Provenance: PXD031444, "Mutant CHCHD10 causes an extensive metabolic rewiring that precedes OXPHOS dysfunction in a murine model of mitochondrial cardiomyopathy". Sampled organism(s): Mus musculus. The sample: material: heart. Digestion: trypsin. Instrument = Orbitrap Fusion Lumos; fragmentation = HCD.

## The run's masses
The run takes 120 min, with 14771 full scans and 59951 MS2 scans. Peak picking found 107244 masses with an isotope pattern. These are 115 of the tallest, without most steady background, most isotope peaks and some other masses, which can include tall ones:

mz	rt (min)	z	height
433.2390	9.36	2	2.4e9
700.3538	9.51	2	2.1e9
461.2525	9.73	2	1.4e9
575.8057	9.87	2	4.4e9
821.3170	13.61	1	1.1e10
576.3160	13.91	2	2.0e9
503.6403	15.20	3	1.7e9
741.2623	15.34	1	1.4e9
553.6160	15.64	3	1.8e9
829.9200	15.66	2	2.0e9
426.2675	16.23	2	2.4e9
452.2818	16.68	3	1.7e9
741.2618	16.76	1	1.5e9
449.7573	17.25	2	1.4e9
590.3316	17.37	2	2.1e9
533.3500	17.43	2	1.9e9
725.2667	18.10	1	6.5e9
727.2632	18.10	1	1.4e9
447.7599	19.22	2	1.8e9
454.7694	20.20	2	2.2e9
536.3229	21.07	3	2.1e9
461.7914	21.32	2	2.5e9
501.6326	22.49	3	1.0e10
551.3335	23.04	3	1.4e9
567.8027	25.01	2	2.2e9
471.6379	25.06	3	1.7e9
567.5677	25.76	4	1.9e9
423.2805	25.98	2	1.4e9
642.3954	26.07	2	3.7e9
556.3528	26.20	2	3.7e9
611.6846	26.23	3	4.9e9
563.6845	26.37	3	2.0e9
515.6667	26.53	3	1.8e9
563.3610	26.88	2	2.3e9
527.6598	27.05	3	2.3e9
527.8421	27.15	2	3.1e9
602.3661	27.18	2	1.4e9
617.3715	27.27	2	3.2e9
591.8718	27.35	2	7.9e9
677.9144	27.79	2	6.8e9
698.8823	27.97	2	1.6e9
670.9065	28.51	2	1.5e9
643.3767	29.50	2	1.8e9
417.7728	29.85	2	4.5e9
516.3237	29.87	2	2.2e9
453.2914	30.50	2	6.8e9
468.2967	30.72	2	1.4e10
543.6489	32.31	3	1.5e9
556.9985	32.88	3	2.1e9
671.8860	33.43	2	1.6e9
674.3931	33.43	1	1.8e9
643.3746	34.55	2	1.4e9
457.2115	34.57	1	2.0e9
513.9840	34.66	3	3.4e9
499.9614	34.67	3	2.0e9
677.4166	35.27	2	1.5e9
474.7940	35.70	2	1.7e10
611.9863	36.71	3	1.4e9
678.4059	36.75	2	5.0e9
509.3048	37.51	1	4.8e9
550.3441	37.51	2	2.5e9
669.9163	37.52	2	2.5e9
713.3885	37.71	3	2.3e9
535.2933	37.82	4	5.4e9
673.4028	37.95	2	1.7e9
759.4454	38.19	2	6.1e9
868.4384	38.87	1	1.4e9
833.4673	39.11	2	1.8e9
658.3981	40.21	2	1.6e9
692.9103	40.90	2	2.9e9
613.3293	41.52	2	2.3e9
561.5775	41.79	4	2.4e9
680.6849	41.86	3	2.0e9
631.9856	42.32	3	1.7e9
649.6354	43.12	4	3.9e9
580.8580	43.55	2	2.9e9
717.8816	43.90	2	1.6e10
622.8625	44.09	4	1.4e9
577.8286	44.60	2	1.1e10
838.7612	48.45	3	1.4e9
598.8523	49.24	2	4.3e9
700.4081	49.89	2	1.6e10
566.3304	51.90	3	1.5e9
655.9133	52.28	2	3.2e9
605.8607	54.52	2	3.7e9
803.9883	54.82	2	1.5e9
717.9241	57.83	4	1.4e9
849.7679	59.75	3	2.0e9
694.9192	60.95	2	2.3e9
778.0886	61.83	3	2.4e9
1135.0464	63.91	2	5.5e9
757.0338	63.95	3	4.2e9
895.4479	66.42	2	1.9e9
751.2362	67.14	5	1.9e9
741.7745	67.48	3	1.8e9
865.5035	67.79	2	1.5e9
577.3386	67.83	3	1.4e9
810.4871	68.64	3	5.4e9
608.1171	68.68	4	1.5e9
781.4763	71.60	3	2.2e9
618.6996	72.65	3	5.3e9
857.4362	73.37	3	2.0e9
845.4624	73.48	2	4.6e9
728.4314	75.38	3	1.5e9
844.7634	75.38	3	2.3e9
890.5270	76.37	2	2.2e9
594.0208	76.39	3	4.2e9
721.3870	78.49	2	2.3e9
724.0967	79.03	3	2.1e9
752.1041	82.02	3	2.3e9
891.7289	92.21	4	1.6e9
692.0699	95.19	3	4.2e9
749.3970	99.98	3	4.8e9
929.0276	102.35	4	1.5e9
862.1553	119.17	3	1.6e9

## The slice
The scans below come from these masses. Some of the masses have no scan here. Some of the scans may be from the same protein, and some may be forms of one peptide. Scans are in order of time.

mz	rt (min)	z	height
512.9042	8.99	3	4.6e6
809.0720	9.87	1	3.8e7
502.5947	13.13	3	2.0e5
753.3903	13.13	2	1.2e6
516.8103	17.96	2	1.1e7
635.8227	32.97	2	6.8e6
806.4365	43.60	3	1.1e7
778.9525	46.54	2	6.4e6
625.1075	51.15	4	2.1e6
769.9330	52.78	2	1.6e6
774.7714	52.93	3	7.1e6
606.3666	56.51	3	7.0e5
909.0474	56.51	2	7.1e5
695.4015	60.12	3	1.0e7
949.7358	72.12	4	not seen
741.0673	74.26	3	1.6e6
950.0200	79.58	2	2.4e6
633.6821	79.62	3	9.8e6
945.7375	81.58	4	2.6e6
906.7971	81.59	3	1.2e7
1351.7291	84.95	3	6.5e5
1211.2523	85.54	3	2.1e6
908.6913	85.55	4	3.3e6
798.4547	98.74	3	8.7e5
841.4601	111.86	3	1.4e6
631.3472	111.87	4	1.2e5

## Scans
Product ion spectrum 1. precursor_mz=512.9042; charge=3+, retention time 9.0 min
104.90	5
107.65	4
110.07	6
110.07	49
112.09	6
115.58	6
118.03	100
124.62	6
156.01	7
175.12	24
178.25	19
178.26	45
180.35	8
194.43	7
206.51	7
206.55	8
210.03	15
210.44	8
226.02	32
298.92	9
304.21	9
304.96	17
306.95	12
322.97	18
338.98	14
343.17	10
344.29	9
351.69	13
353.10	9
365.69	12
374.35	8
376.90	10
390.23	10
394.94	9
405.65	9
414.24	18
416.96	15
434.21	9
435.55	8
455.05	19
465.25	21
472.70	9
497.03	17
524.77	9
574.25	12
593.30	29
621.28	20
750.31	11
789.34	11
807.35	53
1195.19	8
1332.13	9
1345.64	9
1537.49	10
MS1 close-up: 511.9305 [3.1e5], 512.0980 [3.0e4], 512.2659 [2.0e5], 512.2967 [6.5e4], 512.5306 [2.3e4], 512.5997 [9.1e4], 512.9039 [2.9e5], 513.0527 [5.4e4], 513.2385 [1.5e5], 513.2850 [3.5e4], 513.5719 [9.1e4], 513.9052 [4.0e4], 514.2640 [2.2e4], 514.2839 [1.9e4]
Fragment annotation:
m/z 175.12: y1 +R
m/z 621.28: y5
m/z 750.31: y6 +E
m/z 807.35: y7 +G
m/z 472.70: y8++ +H
m/z 465.25: b1 +[+304.2071]-C[+57.0215]
m/z 593.30: b2 +Q
m/z 365.69: b3++ +H
m/z 574.25: b7++
m/z 789.34: y7-H2O
m/z 110.07: imm H
m/z 112.09: imm R-NH3
Rank 1: [+304.2071]-C[+57.0215]QHGEC[+57.0215]ANTR
Conf.: 99%

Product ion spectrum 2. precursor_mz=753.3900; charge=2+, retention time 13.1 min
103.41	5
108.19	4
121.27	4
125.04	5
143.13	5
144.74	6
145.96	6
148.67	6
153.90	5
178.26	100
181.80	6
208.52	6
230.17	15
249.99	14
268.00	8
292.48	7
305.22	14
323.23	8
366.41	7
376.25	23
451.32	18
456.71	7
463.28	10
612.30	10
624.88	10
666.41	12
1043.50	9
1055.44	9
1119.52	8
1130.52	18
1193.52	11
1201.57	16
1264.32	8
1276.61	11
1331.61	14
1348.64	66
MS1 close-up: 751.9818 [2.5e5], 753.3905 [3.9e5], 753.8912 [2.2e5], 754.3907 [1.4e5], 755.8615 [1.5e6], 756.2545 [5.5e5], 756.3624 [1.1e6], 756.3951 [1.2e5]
Fragment annotation:
m/z 451.32: y1 +K[+304.2071]
m/z 666.41: y3 +QS
m/z 1043.50: y6 +GC[+57.0215]C[+57.0215]
m/z 1130.52: y7 +S
m/z 376.25: b1 +[+304.2071]-A
m/z 463.28: b2 +S
m/z 305.22: intact tag
Rank 1: [+304.2071]-ASGC[+57.0215]C[+57.0215]QSK[+304.2071]
Conf.: 95%

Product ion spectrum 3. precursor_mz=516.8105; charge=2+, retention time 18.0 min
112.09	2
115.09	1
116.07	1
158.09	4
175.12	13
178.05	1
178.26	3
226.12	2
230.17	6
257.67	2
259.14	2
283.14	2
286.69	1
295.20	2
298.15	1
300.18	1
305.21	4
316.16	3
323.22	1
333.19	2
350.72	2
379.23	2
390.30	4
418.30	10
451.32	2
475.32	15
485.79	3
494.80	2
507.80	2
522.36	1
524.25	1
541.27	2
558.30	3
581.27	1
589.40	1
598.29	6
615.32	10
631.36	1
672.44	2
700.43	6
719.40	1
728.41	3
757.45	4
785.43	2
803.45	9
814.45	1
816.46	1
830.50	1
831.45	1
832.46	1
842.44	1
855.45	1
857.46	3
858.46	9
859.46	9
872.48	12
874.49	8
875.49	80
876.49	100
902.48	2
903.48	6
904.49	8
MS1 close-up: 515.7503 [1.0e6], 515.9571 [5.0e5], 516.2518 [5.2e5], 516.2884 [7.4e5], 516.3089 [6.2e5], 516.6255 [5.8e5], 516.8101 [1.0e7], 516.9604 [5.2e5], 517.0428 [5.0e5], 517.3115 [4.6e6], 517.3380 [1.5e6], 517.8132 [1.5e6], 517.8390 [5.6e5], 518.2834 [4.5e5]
Fragment annotation:
m/z 175.12: y1 +R
m/z 333.19: y3 +GT
m/z 558.30: y5 +PQ
m/z 615.32: y6 +G
m/z 418.30: b1 +[+304.2071]-L
m/z 475.32: b2 +G
m/z 700.43: b4 +PQ
m/z 757.45: b5 +G
m/z 158.09: y1-NH3
m/z 259.14: y2-NH3
m/z 316.16: y3-NH3
m/z 541.27: y5-NH3
m/z 598.29: y6-NH3
m/z 390.30: a1
m/z 672.44: a4
m/z 507.80: precursor-H2O++
m/z 283.14: int. GPQ
m/z 112.09: imm R-NH3
m/z 305.21: intact tag
Rank 1: [+304.2071]-LGPQGTR
Conf.: 99%

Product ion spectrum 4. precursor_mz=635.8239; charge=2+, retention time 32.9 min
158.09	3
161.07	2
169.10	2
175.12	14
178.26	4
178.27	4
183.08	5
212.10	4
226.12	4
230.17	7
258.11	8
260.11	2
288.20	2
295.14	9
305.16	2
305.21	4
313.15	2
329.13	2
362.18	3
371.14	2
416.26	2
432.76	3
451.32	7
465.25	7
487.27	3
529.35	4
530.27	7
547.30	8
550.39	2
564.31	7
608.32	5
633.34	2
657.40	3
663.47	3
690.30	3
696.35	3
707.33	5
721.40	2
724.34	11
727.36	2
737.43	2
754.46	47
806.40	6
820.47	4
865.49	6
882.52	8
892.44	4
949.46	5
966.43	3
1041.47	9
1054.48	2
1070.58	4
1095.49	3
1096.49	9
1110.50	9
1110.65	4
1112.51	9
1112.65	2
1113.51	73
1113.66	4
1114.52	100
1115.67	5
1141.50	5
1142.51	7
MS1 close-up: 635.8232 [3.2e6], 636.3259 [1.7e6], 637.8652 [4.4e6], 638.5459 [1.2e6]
Fragment annotation:
m/z 175.12: y1 +R
m/z 547.30: y5
m/z 707.33: y6 +C[+57.0215]
m/z 806.40: y7 +V
m/z 465.25: b1 +[+304.2071]-C[+57.0215]
m/z 564.31: b2 +V
m/z 724.34: b3 +C[+57.0215]
m/z 892.44: b5 +PA
m/z 949.46: b6 +G
m/z 158.09: y1-NH3
m/z 305.16: y2-NH3
m/z 362.18: y3-NH3
m/z 530.27: y5-NH3
m/z 690.30: y6-NH3
m/z 696.35: a3
m/z 305.21: intact tag
Rank 1: [+304.2071]-C[+57.0215]VC[+57.0215]PAGFR
Conf.: 99%

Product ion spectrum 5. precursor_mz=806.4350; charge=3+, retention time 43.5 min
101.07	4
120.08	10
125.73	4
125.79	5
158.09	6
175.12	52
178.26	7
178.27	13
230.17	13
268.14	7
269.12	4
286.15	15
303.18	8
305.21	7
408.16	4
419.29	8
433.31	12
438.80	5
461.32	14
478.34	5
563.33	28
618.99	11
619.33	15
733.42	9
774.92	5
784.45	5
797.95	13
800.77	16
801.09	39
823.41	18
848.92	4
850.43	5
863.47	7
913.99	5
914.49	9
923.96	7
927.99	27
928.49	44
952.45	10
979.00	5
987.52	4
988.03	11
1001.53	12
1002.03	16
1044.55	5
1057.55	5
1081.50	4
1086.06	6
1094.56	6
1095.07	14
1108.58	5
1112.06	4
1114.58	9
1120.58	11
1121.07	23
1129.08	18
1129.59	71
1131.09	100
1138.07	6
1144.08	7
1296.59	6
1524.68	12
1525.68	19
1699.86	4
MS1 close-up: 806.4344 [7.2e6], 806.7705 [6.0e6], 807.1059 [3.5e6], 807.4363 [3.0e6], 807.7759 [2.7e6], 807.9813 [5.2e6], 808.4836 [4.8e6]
Fragment annotation:
m/z 175.12: y1 +R
m/z 303.18: y2 +Q
m/z 563.33: y4 +FI
m/z 823.41: y6 +ME
m/z 952.45: y7 +E
m/z 1081.50: y8 +E
m/z 1296.59: y10 +SQ
m/z 1524.68: y12 +PM
m/z 979.00: y13++ +K[+304.2071]
m/z 461.32: b1 +[+304.2071]-R
m/z 733.42: b7++
m/z 797.95: b8++ +E
m/z 863.47: b9++ +M
m/z 927.99: b10++ +E
m/z 1001.53: b11++ +F
m/z 158.09: y1-NH3
m/z 286.15: y2-NH3
m/z 438.80: b2-NH3++
m/z 800.77: precursor-NH3+++
m/z 408.16: int. MEF
m/z 101.07: imm Q
m/z 120.08: imm F
m/z 305.21: intact tag
m/z 801.09: precursor-NH3+++ M+1
m/z 928.49: b10++ M+1
m/z 1002.03: b11++ M+1
m/z 1525.68: y12 M+1
Rank 1: [+304.2071]-RK[+304.2071]PMSQEEMEFIQR
Conf.: 99%

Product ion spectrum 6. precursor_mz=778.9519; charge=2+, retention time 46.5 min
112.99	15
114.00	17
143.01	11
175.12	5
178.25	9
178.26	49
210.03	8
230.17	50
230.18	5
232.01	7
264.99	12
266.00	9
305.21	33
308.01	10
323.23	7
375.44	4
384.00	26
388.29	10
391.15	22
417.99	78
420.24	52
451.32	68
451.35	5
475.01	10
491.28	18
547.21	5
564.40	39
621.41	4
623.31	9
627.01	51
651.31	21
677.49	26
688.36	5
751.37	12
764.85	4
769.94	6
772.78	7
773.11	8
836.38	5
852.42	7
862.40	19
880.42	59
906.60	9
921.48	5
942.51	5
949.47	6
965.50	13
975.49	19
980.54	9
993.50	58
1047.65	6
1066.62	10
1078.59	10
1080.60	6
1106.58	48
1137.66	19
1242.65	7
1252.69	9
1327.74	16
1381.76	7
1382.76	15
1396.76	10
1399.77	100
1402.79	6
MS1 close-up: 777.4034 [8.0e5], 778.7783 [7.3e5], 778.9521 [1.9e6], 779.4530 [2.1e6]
Fragment annotation:
m/z 451.32: y1 +K[+304.2071]
m/z 564.40: y2 +L
m/z 677.49: y3 +L
m/z 906.60: y5 +QT
m/z 1066.62: y6 +C[+57.0215]
m/z 1137.66: y7 +A
m/z 420.24: b1 +[+304.2071]-D
m/z 491.28: b2 +A
m/z 651.31: b3 +C[+57.0215]
m/z 880.42: b5 +QT
m/z 993.50: b6 +L
m/z 1106.58: b7 +L
m/z 862.40: b5-H2O
m/z 975.49: b6-H2O
m/z 623.31: a3
m/z 852.42: a5
m/z 965.50: a6
m/z 1078.59: a7
m/z 769.94: precursor-H2O++
m/z 305.21: intact tag
Rank 1: [+304.2071]-DAC[+57.0215]QTLLK[+304.2071]
Conf.: 99%

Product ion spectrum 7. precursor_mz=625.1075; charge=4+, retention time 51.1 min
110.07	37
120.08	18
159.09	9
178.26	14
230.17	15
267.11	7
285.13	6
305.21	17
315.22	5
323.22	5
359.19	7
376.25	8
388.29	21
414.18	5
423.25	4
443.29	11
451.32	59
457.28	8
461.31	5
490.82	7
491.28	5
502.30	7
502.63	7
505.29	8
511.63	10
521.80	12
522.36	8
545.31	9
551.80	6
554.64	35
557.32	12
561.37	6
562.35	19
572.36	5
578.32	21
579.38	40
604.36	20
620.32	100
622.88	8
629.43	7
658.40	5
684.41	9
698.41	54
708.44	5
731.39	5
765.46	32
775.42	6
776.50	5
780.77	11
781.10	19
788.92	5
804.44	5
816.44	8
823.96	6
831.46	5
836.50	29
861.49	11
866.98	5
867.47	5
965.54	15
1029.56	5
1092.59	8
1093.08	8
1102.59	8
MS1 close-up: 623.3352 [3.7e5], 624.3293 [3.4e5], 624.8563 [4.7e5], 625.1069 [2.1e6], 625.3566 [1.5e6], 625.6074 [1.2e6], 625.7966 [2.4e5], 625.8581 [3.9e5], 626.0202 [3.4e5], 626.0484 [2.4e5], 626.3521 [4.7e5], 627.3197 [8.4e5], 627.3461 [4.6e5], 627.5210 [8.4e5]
Fragment annotation:
m/z 451.32: y1 +K[+304.2071]
m/z 579.38: y2 +Q
m/z 765.46: y3 +W
m/z 836.50: y4 +A
m/z 965.54: y5 +E
m/z 551.80: y6++ +H
m/z 376.25: b1 +[+304.2071]-A
m/z 505.29: b2 +E
m/z 620.32: b3 +D
m/z 816.44: b5 +PV
m/z 698.41: b7++ +K[+304.2071]F
m/z 511.63: b8+++ +H
m/z 831.46: b9++ +E
m/z 554.64: b9+++
m/z 866.98: b10++ +A
m/z 578.32: b10+++
m/z 561.37: y2-H2O
m/z 562.35: y2-NH3
m/z 267.11: int. HE
m/z 285.13: int. FH
m/z 414.18: int. FHE
m/z 629.43: int. PVK[+304.2071]
m/z 776.50: int. PVK[+304.2071]F
m/z 110.07: imm H
m/z 120.08: imm F
m/z 159.09: imm W
m/z 305.21: intact tag
Rank 1: [+304.2071]-AEDPVK[+304.2071]FHEAWQK[+304.2071]
Conf.: 99%

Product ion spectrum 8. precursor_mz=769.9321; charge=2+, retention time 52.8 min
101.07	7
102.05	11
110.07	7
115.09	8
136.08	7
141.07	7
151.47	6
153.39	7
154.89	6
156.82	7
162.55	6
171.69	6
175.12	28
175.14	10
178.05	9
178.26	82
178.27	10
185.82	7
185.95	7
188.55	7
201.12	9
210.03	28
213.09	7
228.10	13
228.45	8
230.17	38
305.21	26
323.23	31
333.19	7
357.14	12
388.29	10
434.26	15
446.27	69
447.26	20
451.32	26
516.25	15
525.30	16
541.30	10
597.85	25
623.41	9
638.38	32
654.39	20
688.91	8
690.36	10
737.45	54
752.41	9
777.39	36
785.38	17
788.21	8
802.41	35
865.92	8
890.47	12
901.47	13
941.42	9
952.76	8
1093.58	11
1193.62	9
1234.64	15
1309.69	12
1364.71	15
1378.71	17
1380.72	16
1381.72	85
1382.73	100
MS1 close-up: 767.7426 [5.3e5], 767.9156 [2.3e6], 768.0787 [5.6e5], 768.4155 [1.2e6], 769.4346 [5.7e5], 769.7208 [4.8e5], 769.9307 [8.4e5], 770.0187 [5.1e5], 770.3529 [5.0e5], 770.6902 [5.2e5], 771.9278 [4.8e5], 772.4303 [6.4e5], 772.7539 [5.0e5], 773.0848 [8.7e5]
Fragment annotation:
m/z 175.12: y1 +R
m/z 333.19: y3 +SA
m/z 446.27: y4 +L
m/z 802.41: y8
m/z 901.47: y9 +V
m/z 525.30: b2 +[+304.2071]-GY
m/z 638.38: b3 +L
m/z 737.45: b4 +V
m/z 1093.58: b8
m/z 785.38: y8-NH3
m/z 357.14: int. PSGD
m/z 136.08: imm Y
m/z 305.21: intact tag
Rank 1: [+304.2071]-GYLVPSGDLSAR
Conf.: 99%

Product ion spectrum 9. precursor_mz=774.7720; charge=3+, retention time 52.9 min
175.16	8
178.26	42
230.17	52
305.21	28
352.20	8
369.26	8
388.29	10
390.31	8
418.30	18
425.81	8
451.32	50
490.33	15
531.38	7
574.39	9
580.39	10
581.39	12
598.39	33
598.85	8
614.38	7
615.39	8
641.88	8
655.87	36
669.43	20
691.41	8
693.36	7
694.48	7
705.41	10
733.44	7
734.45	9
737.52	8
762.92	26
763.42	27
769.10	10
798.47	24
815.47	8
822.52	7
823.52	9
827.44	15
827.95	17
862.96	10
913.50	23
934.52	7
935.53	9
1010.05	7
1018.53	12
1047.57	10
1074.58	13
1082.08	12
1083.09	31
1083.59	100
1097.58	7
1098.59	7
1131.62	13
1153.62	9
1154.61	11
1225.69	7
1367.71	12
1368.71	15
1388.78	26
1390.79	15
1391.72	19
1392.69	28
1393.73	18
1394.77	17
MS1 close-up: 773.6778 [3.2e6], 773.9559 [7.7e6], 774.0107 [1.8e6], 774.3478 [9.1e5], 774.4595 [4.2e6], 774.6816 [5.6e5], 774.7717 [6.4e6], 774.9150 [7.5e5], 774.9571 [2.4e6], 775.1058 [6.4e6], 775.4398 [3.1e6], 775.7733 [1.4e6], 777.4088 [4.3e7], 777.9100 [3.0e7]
Fragment annotation:
m/z 451.32: y1 +K[+304.2071]
m/z 598.39: y2 +F
m/z 669.43: y3 +A
m/z 798.47: y4 +E
m/z 913.50: y5 +D
m/z 737.52: b1 +[+304.2071]-K[+304.2071]
m/z 369.26: b1++
m/z 425.81: b2++ +L
m/z 490.33: b3++ +E
m/z 598.85: b5++ +C[+57.0215]G
m/z 655.87: b6++ +N
m/z 705.41: b7++ +V
m/z 762.92: b8++ +D
m/z 827.44: b9++ +E
m/z 862.96: b10++ +A
m/z 769.10: precursor-NH3+++
m/z 305.21: intact tag
m/z 763.42: b8++ M+1
m/z 827.95: b9++ M+1
Rank 1: [+304.2071]-K[+304.2071]LEC[+57.0215]GNVDEAFK[+304.2071]
Conf.: 99%

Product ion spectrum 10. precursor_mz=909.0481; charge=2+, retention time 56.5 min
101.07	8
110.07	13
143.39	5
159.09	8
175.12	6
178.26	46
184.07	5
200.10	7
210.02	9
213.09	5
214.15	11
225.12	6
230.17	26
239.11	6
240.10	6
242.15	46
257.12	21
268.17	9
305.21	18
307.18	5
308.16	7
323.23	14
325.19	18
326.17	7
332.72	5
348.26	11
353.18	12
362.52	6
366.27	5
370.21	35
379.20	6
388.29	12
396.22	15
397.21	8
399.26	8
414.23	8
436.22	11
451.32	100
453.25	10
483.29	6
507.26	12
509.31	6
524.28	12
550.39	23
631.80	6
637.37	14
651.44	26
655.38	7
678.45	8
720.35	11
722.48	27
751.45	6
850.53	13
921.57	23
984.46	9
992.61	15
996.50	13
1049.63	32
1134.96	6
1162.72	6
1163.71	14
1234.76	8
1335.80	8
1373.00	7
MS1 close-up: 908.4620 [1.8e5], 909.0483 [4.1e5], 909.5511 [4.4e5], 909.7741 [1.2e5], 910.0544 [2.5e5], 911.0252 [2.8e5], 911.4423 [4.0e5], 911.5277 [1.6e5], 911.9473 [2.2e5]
Fragment annotation:
m/z 451.32: y1 +K[+304.2071]
m/z 550.39: y2 +V
m/z 651.44: y3 +T
m/z 722.48: y4 +A
m/z 850.53: y5 +Q
m/z 921.57: y6 +A
m/z 992.61: y7 +A
m/z 1049.63: y8 +G
m/z 1162.72: y9 +L
m/z 242.15: b2 +IQ
m/z 370.21: b3 +Q
m/z 483.29: b4 +L
m/z 655.38: b6 +TA
m/z 225.12: b2-NH3
m/z 353.18: b3-NH3
m/z 637.37: b6-H2O
m/z 214.15: a2
m/z 200.10: int. AQ
m/z 257.12: int. QQ
m/z 399.26: int. LTAL
m/z 414.23: int. QLTA
m/z 101.07: imm Q
m/z 305.21: intact tag
Rank 1: IQQLTALGAAQATVK[+304.2071]
Conf.: 99%

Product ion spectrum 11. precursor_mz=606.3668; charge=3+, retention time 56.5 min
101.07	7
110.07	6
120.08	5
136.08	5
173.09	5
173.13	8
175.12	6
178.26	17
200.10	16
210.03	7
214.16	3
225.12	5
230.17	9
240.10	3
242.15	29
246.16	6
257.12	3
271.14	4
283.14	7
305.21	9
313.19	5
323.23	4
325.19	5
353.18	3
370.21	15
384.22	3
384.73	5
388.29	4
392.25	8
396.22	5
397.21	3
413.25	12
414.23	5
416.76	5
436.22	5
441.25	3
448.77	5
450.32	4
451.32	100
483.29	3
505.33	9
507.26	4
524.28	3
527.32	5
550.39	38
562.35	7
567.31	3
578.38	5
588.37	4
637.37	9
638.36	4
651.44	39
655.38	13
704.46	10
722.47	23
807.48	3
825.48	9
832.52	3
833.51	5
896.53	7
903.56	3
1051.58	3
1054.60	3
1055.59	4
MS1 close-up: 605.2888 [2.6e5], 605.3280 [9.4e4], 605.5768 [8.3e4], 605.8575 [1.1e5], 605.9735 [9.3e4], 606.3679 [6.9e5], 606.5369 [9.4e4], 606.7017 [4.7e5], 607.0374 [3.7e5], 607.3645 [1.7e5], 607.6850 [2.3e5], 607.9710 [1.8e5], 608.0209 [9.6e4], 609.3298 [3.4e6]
Same neutral mass as scan 10, in a different charge state and at about the same time. The peaks in common include scan 10's b2, b3, b4, b6, y1, y2, y3 and y4.
Fragment annotation:
m/z 451.32: y1 +K[+304.2071]
m/z 550.39: y2 +V
m/z 651.44: y3 +T
m/z 722.47: y4 +A
m/z 242.15: b2 +IQ
m/z 370.21: b3 +Q
m/z 483.29: b4 +L
m/z 655.38: b6 +TA
m/z 825.48: b8 +LG
m/z 896.53: b9 +A
m/z 704.46: y4-H2O
m/z 832.52: y5-H2O
m/z 833.51: y5-NH3
m/z 416.76: y5-H2O++
m/z 903.56: y6-H2O
m/z 225.12: b2-NH3
m/z 353.18: b3-NH3
m/z 567.31: b5-NH3
m/z 637.37: b6-H2O
m/z 638.36: b6-NH3
m/z 807.48: b8-H2O
m/z 214.16: a2
m/z 173.09: int. TA
m/z 200.10: int. AQ
m/z 257.12: int. QQ
m/z 271.14: int. AAQ
m/z 313.19: int. ALGA
m/z 414.23: int. QLTA
m/z 101.07: imm Q
m/z 305.21: intact tag
Rank 1: IQQLTALGAAQATVK[+304.2071]
Conf.: 99%

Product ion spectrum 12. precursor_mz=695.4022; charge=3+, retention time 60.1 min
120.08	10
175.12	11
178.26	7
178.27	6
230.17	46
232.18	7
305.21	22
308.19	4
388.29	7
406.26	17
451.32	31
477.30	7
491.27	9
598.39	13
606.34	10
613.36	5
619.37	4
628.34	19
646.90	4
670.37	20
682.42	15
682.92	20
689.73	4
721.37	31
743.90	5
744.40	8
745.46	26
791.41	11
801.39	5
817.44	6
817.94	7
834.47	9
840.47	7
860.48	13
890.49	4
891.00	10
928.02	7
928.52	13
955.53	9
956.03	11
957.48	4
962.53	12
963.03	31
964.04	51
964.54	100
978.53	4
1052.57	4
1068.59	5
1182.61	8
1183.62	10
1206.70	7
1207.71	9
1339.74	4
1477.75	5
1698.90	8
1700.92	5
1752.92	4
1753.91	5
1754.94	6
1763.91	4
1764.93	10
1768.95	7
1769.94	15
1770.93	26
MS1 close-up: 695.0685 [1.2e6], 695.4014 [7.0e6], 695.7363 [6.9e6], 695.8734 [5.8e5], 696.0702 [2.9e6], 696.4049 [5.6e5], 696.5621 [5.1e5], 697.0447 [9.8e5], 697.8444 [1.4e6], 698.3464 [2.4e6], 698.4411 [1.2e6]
Fragment annotation:
m/z 451.32: y1 +K[+304.2071]
m/z 598.39: y2 +F
m/z 745.46: y3 +F
m/z 860.48: y4 +D
m/z 646.90: y5++ +K[+304.2071]
m/z 682.42: y6++ +A
m/z 406.26: b1 +[+304.2071]-T
m/z 477.30: b2 +A
m/z 606.34: b3 +E
m/z 721.37: b4 +D
m/z 1339.74: b7 +AK[+304.2071]D
m/z 670.37: b7++
m/z 743.90: b8++ +F
m/z 817.44: b9++ +F
m/z 1206.70: b6-H2O
m/z 689.73: precursor-NH3+++
m/z 619.37: int. DAK[+304.2071]
m/z 120.08: imm F
m/z 305.21: intact tag
m/z 682.92: y6++ M+1
m/z 744.40: b8++ M+1
m/z 817.94: b9++ M+1
m/z 1207.71: b6-H2O M+1
Rank 1: [+304.2071]-TAEDAK[+304.2071]DFFK[+304.2071]
Conf.: 99%

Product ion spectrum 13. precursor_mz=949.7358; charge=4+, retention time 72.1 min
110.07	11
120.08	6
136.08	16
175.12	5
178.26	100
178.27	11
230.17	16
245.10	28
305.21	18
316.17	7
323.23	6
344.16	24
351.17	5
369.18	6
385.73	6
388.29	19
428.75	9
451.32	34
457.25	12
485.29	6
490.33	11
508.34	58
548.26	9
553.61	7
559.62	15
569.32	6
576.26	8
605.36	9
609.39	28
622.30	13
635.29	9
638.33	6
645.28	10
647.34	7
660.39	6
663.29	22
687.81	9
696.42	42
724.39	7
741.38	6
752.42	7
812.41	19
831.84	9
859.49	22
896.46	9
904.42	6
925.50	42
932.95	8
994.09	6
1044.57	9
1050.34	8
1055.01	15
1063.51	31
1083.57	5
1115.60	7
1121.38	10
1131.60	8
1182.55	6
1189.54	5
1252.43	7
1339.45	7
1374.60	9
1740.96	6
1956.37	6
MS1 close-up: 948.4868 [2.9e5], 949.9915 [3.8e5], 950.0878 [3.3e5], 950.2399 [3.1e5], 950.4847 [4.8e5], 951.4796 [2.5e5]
Fragment annotation:
m/z 451.32: y1 +K[+304.2071]
m/z 508.34: y2 +G
m/z 609.39: y3 +T
m/z 696.42: y4 +S
m/z 859.49: y5 +Y
m/z 1044.57: y7 +GQ
m/z 1115.60: y8 +A
m/z 576.26: b5
m/z 663.29: b6 +S
m/z 1374.60: b13
m/z 687.81: b13++
m/z 1063.51: b17++
m/z 490.33: y2-H2O
m/z 645.28: b6-H2O
m/z 1055.01: b17-NH3++
m/z 548.26: a5
m/z 635.29: a6
m/z 344.16: int. PM[+15.9949]V
m/z 457.25: int. PM[+15.9949]VL
m/z 605.36: int. DGK[+304.2071]
m/z 752.42: int. FDGK[+304.2071]
m/z 110.07: imm H
m/z 120.08: imm F
m/z 136.08: imm Y
m/z 305.21: intact tag
Rank 1: FGSFHSPALEDADFDGK[+304.2071]PM[+15.9949]VLVAGQYSTGK[+304.2071]
Conf.: 80%
Not ruled out: FGSFHSPALEDADFDGK[+304.2071]P[+15.9949]MVLVAGQYSTGK[+304.2071] (10%)

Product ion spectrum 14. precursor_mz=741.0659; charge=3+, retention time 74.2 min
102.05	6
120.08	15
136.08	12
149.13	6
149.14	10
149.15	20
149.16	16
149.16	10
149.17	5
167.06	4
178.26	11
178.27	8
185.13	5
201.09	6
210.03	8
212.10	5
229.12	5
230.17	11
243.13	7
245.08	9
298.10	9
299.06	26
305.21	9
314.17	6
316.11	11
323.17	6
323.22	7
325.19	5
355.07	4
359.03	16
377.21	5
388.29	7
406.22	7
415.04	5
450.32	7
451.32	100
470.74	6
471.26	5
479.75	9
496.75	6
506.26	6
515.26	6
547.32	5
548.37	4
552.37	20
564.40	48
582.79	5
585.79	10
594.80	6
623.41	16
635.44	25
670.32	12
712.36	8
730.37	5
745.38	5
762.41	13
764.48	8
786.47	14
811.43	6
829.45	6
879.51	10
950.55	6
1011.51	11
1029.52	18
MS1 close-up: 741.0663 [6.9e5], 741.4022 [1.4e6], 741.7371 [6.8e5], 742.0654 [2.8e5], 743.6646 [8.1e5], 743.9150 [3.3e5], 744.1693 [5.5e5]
Fragment annotation:
m/z 451.32: y1 +K[+304.2071]
m/z 564.40: y2 +I
m/z 635.44: y3 +A
m/z 764.48: y4 +E
m/z 879.51: y5 +D
m/z 950.55: y6 +A
m/z 471.26: b4
m/z 730.37: b7 +SAT
m/z 829.45: b8 +V
m/z 1029.52: b10 +EA
m/z 212.10: b2-H2O
m/z 325.19: b3-H2O
m/z 712.36: b7-H2O
m/z 811.43: b8-H2O
m/z 1011.51: b10-H2O
m/z 298.10: int. EAD-H2O
m/z 314.17: int. EAI
m/z 316.11: int. EAD
m/z 102.05: imm E
m/z 305.21: intact tag
Rank 1: QTLQSATVEAIEADEAIK[+304.2071]
Conf.: 99%

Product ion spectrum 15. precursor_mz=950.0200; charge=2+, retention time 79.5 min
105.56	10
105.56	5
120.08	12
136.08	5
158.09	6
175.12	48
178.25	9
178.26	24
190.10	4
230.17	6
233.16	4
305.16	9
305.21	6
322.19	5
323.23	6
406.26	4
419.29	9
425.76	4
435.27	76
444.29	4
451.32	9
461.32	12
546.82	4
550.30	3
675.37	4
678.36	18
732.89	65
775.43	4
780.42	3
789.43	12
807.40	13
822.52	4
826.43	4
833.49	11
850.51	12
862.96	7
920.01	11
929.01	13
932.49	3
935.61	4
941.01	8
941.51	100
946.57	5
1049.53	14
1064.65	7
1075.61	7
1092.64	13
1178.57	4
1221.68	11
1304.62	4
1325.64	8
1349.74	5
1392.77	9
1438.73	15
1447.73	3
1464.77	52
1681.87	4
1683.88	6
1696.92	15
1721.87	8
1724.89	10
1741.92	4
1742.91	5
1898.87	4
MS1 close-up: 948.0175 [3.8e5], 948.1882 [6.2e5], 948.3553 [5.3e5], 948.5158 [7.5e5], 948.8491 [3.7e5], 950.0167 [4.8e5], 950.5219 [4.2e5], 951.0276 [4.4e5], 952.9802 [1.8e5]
Fragment annotation:
m/z 175.12: y1 +R
m/z 322.19: y2 +F
m/z 435.27: y3 +L
m/z 550.30: y4 +D
m/z 678.36: y5 +Q
m/z 807.40: y6 +E
m/z 1049.53: y8 +LE
m/z 1178.57: y9 +E
m/z 1325.64: y10 +F
m/z 1438.73: y11 +L
m/z 461.32: b1 +[+304.2071]-R
m/z 850.51: b4 +LFE
m/z 1092.64: b6 +LE
m/z 546.82: b6++
m/z 1221.68: b7 +E
m/z 1349.74: b8 +Q
m/z 675.37: b8++
m/z 1464.77: b9 +D
m/z 732.89: b9++
m/z 789.43: b10++ +L
m/z 862.96: b11++ +F
m/z 158.09: y1-NH3
m/z 305.16: y2-NH3
m/z 833.49: b4-NH3
m/z 946.57: b5-NH3
m/z 1075.61: b6-NH3
m/z 1447.73: b9-NH3
m/z 780.42: b10-H2O++
m/z 822.52: a4
m/z 1064.65: a6
m/z 941.01: precursor-H2O++
m/z 941.51: precursor-NH3++
m/z 120.08: imm F
m/z 305.21: intact tag
Rank 1: [+304.2071]-RLFELEEQDLFR
Conf.: 99%

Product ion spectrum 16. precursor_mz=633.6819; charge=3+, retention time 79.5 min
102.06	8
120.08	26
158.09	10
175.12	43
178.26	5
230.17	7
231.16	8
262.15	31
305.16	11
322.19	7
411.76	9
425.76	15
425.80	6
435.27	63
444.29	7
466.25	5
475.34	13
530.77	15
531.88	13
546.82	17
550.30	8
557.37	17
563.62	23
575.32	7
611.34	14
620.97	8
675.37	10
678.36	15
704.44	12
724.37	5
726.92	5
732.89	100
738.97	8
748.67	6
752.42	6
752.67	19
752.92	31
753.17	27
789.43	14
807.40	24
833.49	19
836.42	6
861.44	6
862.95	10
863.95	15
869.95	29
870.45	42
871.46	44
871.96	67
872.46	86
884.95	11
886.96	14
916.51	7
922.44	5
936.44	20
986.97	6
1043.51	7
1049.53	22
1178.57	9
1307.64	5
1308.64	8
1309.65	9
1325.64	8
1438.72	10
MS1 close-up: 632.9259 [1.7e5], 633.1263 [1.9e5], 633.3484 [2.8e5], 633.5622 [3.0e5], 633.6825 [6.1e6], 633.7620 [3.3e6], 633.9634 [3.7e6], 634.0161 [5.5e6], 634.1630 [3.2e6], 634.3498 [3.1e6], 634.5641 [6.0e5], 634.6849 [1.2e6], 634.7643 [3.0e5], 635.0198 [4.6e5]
Same neutral mass as scan 15, at another charge and at about the same time. Recurring here: scan 15's y3, y4, y5, y6, y8, y9, y10 and y11.
Fragment annotation:
m/z 175.12: y1 +R
m/z 322.19: y2 +F
m/z 435.27: y3 +L
m/z 550.30: y4 +D
m/z 678.36: y5 +Q
m/z 807.40: y6 +E
m/z 936.44: y7 +E
m/z 1049.53: y8 +L
m/z 1178.57: y9 +E
m/z 1325.64: y10 +F
m/z 1438.72: y11 +L
m/z 231.16: b1++ +[+304.2071]-R
m/z 425.76: b4++ +LFE
m/z 546.82: b6++ +LE
m/z 611.34: b7++ +E
m/z 675.37: b8++ +Q
m/z 732.89: b9++ +D
m/z 789.43: b10++ +L
m/z 158.09: y1-NH3
m/z 305.16: y2-NH3
m/z 557.37: b2-NH3
m/z 704.44: b3-NH3
m/z 833.49: b4-NH3
m/z 724.37: b9-NH3++
m/z 102.06: imm E
m/z 120.08: imm F
Rank 1: [+304.2071]-RLFELEEQDLFR
Conf.: 99%

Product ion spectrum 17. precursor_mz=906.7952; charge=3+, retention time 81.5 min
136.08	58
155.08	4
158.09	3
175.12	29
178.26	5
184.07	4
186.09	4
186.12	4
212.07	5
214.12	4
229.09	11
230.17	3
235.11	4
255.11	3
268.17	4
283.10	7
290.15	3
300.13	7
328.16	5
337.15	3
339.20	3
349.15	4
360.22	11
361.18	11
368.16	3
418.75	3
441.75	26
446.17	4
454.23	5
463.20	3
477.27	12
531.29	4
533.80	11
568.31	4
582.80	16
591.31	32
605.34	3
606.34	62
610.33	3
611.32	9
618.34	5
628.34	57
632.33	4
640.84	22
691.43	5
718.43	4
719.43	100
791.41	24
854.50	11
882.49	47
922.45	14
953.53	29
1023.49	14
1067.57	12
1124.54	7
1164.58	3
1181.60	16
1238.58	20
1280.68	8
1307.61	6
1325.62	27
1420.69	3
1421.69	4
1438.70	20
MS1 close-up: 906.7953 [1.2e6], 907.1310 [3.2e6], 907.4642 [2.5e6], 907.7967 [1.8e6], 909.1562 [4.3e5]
Fragment annotation:
m/z 175.12: y1 +R
m/z 186.12: y3++ +VP
m/z 1280.68: y11
m/z 640.84: y11++
m/z 606.34: b3 +[+304.2071]-EAT
m/z 1181.60: b8
m/z 591.31: b8++
m/z 1438.70: b10 +QE
m/z 158.09: y1-NH3
m/z 632.33: y11-NH3++
m/z 1420.69: b10-H2O
m/z 1421.69: b10-NH3
m/z 136.08: imm Y
Rank 1: [+304.2071]-EATHMLGHQEYSSSPLFQVPR
Conf.: 80%

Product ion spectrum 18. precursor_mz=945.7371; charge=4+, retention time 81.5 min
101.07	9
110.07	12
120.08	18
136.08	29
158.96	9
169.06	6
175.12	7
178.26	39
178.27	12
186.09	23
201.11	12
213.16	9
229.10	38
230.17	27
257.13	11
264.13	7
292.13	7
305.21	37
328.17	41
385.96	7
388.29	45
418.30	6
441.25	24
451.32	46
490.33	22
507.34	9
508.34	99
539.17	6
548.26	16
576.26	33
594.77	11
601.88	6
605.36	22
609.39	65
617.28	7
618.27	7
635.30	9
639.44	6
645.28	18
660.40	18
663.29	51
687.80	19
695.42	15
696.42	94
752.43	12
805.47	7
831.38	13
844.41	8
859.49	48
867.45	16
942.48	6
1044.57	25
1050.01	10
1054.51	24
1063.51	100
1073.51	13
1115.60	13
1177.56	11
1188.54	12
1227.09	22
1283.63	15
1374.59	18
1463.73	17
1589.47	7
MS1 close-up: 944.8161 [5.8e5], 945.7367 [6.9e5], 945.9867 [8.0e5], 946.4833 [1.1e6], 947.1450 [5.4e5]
Fragment annotation:
m/z 451.32: y1 +K[+304.2071]
m/z 508.34: y2 +G
m/z 609.39: y3 +T
m/z 696.42: y4 +S
m/z 859.49: y5 +Y
m/z 1044.57: y7 +GQ
m/z 1115.60: y8 +A
m/z 292.13: b3 +FGS
m/z 576.26: b5 +FH
m/z 663.29: b6 +S
m/z 831.38: b8 +PA
m/z 1073.51: b10 +LE
m/z 1188.54: b11 +D
m/z 594.77: b11++
m/z 1374.59: b13 +AD
m/z 687.80: b13++
m/z 1063.51: b17++
m/z 1177.56: b19++ +PM
m/z 1227.09: b20++ +V
m/z 1283.63: b21++ +L
m/z 490.33: y2-H2O
m/z 645.28: b6-H2O
m/z 1054.51: b17-H2O++
m/z 264.13: a3
m/z 548.26: a5
m/z 635.30: a6
m/z 186.09: int. GQ
m/z 201.11: int. PM-CO
m/z 213.16: int. VL
m/z 229.10: int. PM
m/z 257.13: int. AGQ
m/z 328.17: int. PMV
m/z 441.25: int. PMVL
m/z 605.36: int. DGK[+304.2071]
m/z 752.43: int. FDGK[+304.2071]
m/z 101.07: imm Q
m/z 110.07: imm H
m/z 120.08: imm F
m/z 136.08: imm Y
m/z 305.21: intact tag
Rank 1: FGSFHSPALEDADFDGK[+304.2071]PMVLVAGQYSTGK[+304.2071]
Conf.: 99%

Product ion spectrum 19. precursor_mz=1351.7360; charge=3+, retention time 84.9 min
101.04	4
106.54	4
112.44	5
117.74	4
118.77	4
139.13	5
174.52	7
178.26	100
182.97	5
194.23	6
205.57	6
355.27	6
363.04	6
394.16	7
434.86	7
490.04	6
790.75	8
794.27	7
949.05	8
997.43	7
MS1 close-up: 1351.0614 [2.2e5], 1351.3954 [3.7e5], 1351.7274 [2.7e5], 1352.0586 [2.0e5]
Fragment annotation: no assignments
Rank 1: unknown

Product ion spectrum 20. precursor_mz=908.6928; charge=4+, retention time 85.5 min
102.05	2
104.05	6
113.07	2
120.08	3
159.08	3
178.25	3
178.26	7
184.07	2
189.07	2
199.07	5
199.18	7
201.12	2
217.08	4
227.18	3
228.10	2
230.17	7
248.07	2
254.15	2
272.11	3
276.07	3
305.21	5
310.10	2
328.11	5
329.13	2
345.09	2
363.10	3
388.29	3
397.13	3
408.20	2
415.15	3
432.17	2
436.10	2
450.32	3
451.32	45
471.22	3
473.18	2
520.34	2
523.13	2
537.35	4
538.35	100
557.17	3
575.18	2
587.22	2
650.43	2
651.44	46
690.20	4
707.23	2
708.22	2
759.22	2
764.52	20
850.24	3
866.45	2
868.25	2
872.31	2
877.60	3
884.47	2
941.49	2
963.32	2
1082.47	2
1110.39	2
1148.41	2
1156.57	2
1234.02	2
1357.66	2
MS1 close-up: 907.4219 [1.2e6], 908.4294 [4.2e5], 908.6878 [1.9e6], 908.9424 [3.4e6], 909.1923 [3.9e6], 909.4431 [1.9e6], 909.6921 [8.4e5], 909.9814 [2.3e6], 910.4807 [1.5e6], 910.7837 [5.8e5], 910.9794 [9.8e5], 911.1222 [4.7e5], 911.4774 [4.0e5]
Fragment annotation:
m/z 451.32: y1 +K[+304.2071]
m/z 538.35: y2 +S
m/z 651.44: y3 +I
m/z 764.52: y4 +L
m/z 877.60: y5 +L
m/z 217.08: b2 +ES
m/z 868.25: b7
m/z 520.34: y2-H2O
m/z 199.07: b2-H2O
m/z 328.11: b3-H2O
m/z 415.15: b4-H2O
m/z 575.18: b5-H2O
m/z 690.20: b6-H2O
m/z 850.24: b7-H2O
m/z 963.32: b8-H2O
m/z 1148.41: b10-H2O
m/z 102.05: a1
m/z 159.08: int. GT
m/z 189.07: int. GM
m/z 199.18: int. LL-CO
m/z 201.12: int. SL
m/z 227.18: int. LL
m/z 248.07: int. SC[+57.0215]
m/z 276.07: int. C[+57.0215]D
m/z 345.09: int. SC[+57.0215]D-H2O
m/z 363.10: int. SC[+57.0215]D
m/z 436.10: int. C[+57.0215]DC[+57.0215]
m/z 523.13: int. SC[+57.0215]DC[+57.0215]
m/z 104.05: imm M
m/z 120.08: imm F
m/z 305.21: intact tag
Rank 1: ESESC[+57.0215]DC[+57.0215]LQGFQLTHSLGGGTGSGMGTLLISK[+304.2071]
Conf.: 90%

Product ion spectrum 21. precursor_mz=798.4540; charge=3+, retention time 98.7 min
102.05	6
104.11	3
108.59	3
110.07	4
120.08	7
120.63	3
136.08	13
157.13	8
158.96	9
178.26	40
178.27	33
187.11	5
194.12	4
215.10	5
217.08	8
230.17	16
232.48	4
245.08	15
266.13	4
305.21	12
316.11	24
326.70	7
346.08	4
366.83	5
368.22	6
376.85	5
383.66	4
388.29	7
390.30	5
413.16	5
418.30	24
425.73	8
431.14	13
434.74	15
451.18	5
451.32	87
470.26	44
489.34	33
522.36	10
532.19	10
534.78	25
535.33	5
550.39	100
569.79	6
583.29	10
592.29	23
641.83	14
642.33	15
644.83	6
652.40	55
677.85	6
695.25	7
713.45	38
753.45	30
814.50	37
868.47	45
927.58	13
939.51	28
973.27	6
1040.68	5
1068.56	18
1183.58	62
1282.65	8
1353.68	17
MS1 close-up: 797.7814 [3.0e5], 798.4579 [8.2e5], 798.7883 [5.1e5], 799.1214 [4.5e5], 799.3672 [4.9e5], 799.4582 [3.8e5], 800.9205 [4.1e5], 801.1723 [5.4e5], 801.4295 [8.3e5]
Fragment annotation:
m/z 451.32: y1 +K[+304.2071]
m/z 550.39: y2 +V
m/z 713.45: y3 +Y
m/z 814.50: y4 +T
m/z 927.58: y5 +L
m/z 1040.68: y6 +I
m/z 418.30: b1 +[+304.2071]-I
m/z 489.34: b2 +A
m/z 652.40: b3 +Y
m/z 753.45: b4 +T
m/z 868.47: b5 +D
m/z 939.51: b6 +A
m/z 1068.56: b7 +E
m/z 1183.58: b8 +D
m/z 1282.65: b9 +V
m/z 1353.68: b10 +A
m/z 390.30: a1
m/z 187.11: int. DV-CO
m/z 215.10: int. DV
m/z 217.08: int. TD
m/z 245.08: int. ED
m/z 316.11: int. DAE
m/z 431.14: int. DAED
m/z 451.18: int. AYTD
m/z 102.05: imm E
m/z 136.08: imm Y
m/z 305.21: intact tag
Rank 1: [+304.2071]-IAYTDAEDVAILTYVK[+304.2071]
Conf.: 99%

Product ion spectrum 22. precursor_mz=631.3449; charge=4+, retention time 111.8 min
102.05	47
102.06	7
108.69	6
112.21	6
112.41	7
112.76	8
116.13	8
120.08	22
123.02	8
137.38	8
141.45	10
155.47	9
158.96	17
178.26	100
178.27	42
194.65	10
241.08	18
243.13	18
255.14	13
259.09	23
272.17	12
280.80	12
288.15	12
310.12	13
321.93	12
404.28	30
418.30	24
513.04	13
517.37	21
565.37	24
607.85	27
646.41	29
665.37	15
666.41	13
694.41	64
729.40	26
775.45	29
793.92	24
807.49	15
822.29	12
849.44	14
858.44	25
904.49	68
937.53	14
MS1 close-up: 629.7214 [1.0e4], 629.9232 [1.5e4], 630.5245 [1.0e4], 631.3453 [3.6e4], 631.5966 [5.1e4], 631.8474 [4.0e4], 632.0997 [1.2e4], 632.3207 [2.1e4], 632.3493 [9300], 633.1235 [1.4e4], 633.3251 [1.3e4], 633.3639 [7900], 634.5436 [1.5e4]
Fragment annotation:
m/z 272.17: y2 +PR
m/z 607.85: y10++
m/z 665.37: y11++ +D
m/z 729.40: y12++ +Q
m/z 793.92: y13++ +E
m/z 858.44: y14++ +E
m/z 418.30: b1 +[+304.2071]-L
m/z 565.37: b2 +F
m/z 694.41: b3 +E
m/z 807.49: b4 +L
m/z 255.14: y2-NH3
m/z 937.53: y8-NH3
m/z 849.44: y14-H2O++
m/z 666.41: a3
m/z 102.05: imm E
m/z 120.08: imm F
Rank 1: [+304.2071]-LFELEEQDLFRDIQGLPR
Conf.: 99%

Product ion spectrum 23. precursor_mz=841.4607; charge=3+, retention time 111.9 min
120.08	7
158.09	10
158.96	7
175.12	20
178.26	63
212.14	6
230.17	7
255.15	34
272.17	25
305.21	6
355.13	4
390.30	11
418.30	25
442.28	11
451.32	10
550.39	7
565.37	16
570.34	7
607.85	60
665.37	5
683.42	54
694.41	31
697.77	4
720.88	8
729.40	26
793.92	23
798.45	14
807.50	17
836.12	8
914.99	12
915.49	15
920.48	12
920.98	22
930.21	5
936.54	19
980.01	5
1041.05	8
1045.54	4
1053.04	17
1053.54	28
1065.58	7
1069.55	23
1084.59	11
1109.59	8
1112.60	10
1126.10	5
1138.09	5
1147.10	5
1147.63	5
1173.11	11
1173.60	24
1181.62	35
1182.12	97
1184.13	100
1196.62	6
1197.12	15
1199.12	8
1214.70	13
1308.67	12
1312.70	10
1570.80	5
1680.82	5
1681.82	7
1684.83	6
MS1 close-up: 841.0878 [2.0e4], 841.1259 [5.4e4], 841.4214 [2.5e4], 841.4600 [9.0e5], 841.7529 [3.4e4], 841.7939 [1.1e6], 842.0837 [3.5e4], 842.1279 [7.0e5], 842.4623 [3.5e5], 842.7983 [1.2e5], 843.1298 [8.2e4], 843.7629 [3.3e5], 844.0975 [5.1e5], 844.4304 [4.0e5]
Same neutral mass as scan 22, at another charge and at about the same time. The peaks in common include scan 22's b2, b3, b4, y2, y10++, y11++, y12++ and y13++.
Fragment annotation:
m/z 175.12: y1 +R
m/z 272.17: y2 +P
m/z 442.28: y4 +GL
m/z 570.34: y5 +Q
m/z 683.42: y6 +I
m/z 798.45: y7 +D
m/z 1214.70: y10 +LFR
m/z 607.85: y10++
m/z 665.37: y11++ +D
m/z 729.40: y12++ +Q
m/z 793.92: y13++ +E
m/z 914.99: y15++ +LE
m/z 1053.04: y17++ +FE
m/z 418.30: b1 +[+304.2071]-L
m/z 565.37: b2 +F
m/z 694.41: b3 +E
m/z 807.50: b4 +L
m/z 936.54: b5 +E
m/z 1065.58: b6 +E
m/z 1308.67: b8 +QD
m/z 920.48: b12++
m/z 1041.05: b14++ +IQ
m/z 1069.55: b15++ +G
m/z 1126.10: b16++ +L
m/z 158.09: y1-NH3
m/z 255.15: y2-NH3
m/z 1084.59: y9-NH3
m/z 1312.70: y11-NH3
m/z 720.88: y12-NH3++
m/z 390.30: a1
m/z 120.08: imm F
m/z 305.21: intact tag
m/z 915.49: y15++ M+1
m/z 920.98: b12++ M+1
m/z 1053.54: y17++ M+1
Rank 1: [+304.2071]-LFELEEQDLFRDIQGLPR
Conf.: 99%

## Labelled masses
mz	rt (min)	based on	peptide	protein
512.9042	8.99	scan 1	[+304.2071]-C[+57.0215]QHGEC[+57.0215]ANTR	Ltbp4
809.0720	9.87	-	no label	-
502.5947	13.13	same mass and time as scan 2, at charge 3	[+304.2071]-ASGC[+57.0215]C[+57.0215]QSK[+304.2071]	Aox1
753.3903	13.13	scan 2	[+304.2071]-ASGC[+57.0215]C[+57.0215]QSK[+304.2071]	Aox1
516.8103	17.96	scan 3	[+304.2071]-LGPQGTR	Ltbp4 (or a close relative)
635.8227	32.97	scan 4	[+304.2071]-C[+57.0215]VC[+57.0215]PAGFR	Ltbp4
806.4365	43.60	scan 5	[+304.2071]-RK[+304.2071]PMSQEEMEFIQR	Kgd4
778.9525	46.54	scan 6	[+304.2071]-DAC[+57.0215]QTLLK[+304.2071]	Aox1
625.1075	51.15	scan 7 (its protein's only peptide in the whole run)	[+304.2071]-AEDPVK[+304.2071]FHEAWQK[+304.2071]	Ctps2 (rests on one peptide)
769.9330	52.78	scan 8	[+304.2071]-GYLVPSGDLSAR	Ltbp4
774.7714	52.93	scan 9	[+304.2071]-K[+304.2071]LEC[+57.0215]GNVDEAFK[+304.2071]	Aox1
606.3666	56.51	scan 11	IQQLTALGAAQATVK[+304.2071]	Pfdn5
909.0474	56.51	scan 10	IQQLTALGAAQATVK[+304.2071]	Pfdn5
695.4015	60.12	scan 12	[+304.2071]-TAEDAK[+304.2071]DFFK[+304.2071]	Pfdn5
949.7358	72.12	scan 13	FGSFHSPALEDADFDGK[+304.2071]PM[+15.9949]VLVAGQYSTGK[+304.2071] (site uncertain)	Ehd2
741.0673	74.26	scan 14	QTLQSATVEAIEADEAIK[+304.2071]	Ppp3ca
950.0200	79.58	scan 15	[+304.2071]-RLFELEEQDLFR	Ehd2
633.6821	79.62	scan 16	[+304.2071]-RLFELEEQDLFR	Ehd2
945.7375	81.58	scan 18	FGSFHSPALEDADFDGK[+304.2071]PMVLVAGQYSTGK[+304.2071]	Ehd2
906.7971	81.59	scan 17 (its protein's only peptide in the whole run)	[+304.2071]-EATHMLGHQEYSSSPLFQVPR (uncertain)	Kiaa1549, if the peptide is right (rests on one peptide)
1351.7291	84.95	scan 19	no label	-
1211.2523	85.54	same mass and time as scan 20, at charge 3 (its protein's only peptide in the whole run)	ESESC[+57.0215]DC[+57.0215]LQGFQLTHSLGGGTGSGMGTLLISK[+304.2071]	Tubb2a (or a close relative) (rests on one peptide)
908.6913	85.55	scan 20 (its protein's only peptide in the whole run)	ESESC[+57.0215]DC[+57.0215]LQGFQLTHSLGGGTGSGMGTLLISK[+304.2071]	Tubb2a (or a close relative) (rests on one peptide)
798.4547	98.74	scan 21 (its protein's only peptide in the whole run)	[+304.2071]-IAYTDAEDVAILTYVK[+304.2071]	Terf2ip (rests on one peptide)
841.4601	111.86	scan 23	[+304.2071]-LFELEEQDLFRDIQGLPR	Ehd2
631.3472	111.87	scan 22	[+304.2071]-LFELEEQDLFRDIQGLPR	Ehd2

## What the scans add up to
- Scans 1, 3, 4 and 8: 4 peptides of Latent-transforming growth factor beta-binding protein 4 (Ltbp4, Q8K4G1). These scans cover residues 366-375, 621-627, 739-746 and 1282-1293 of its 1666 residues. 1 of the peptides could also come from a close relative.
- Scans 2, 6 and 9: 3 peptides of aldehyde oxidase (Aox1, G3X8P9). These scans cover residues 166-173, 717-728 and 1096-1103 of its 1333 residues.
- Scans 10, 11 and 12: 2 peptides of Prefoldin subunit 5 (Pfdn5, Q9WU28). These scans cover residues 95-104 and 139-153 of its 154 residues.
- Scans 13, 15, 16, 18, 22 and 23: 3 peptides of EH domain-containing protein 2 (Ehd2, Q8BH64). These scans cover residues 42-71 and 269-287 of its 543 residues.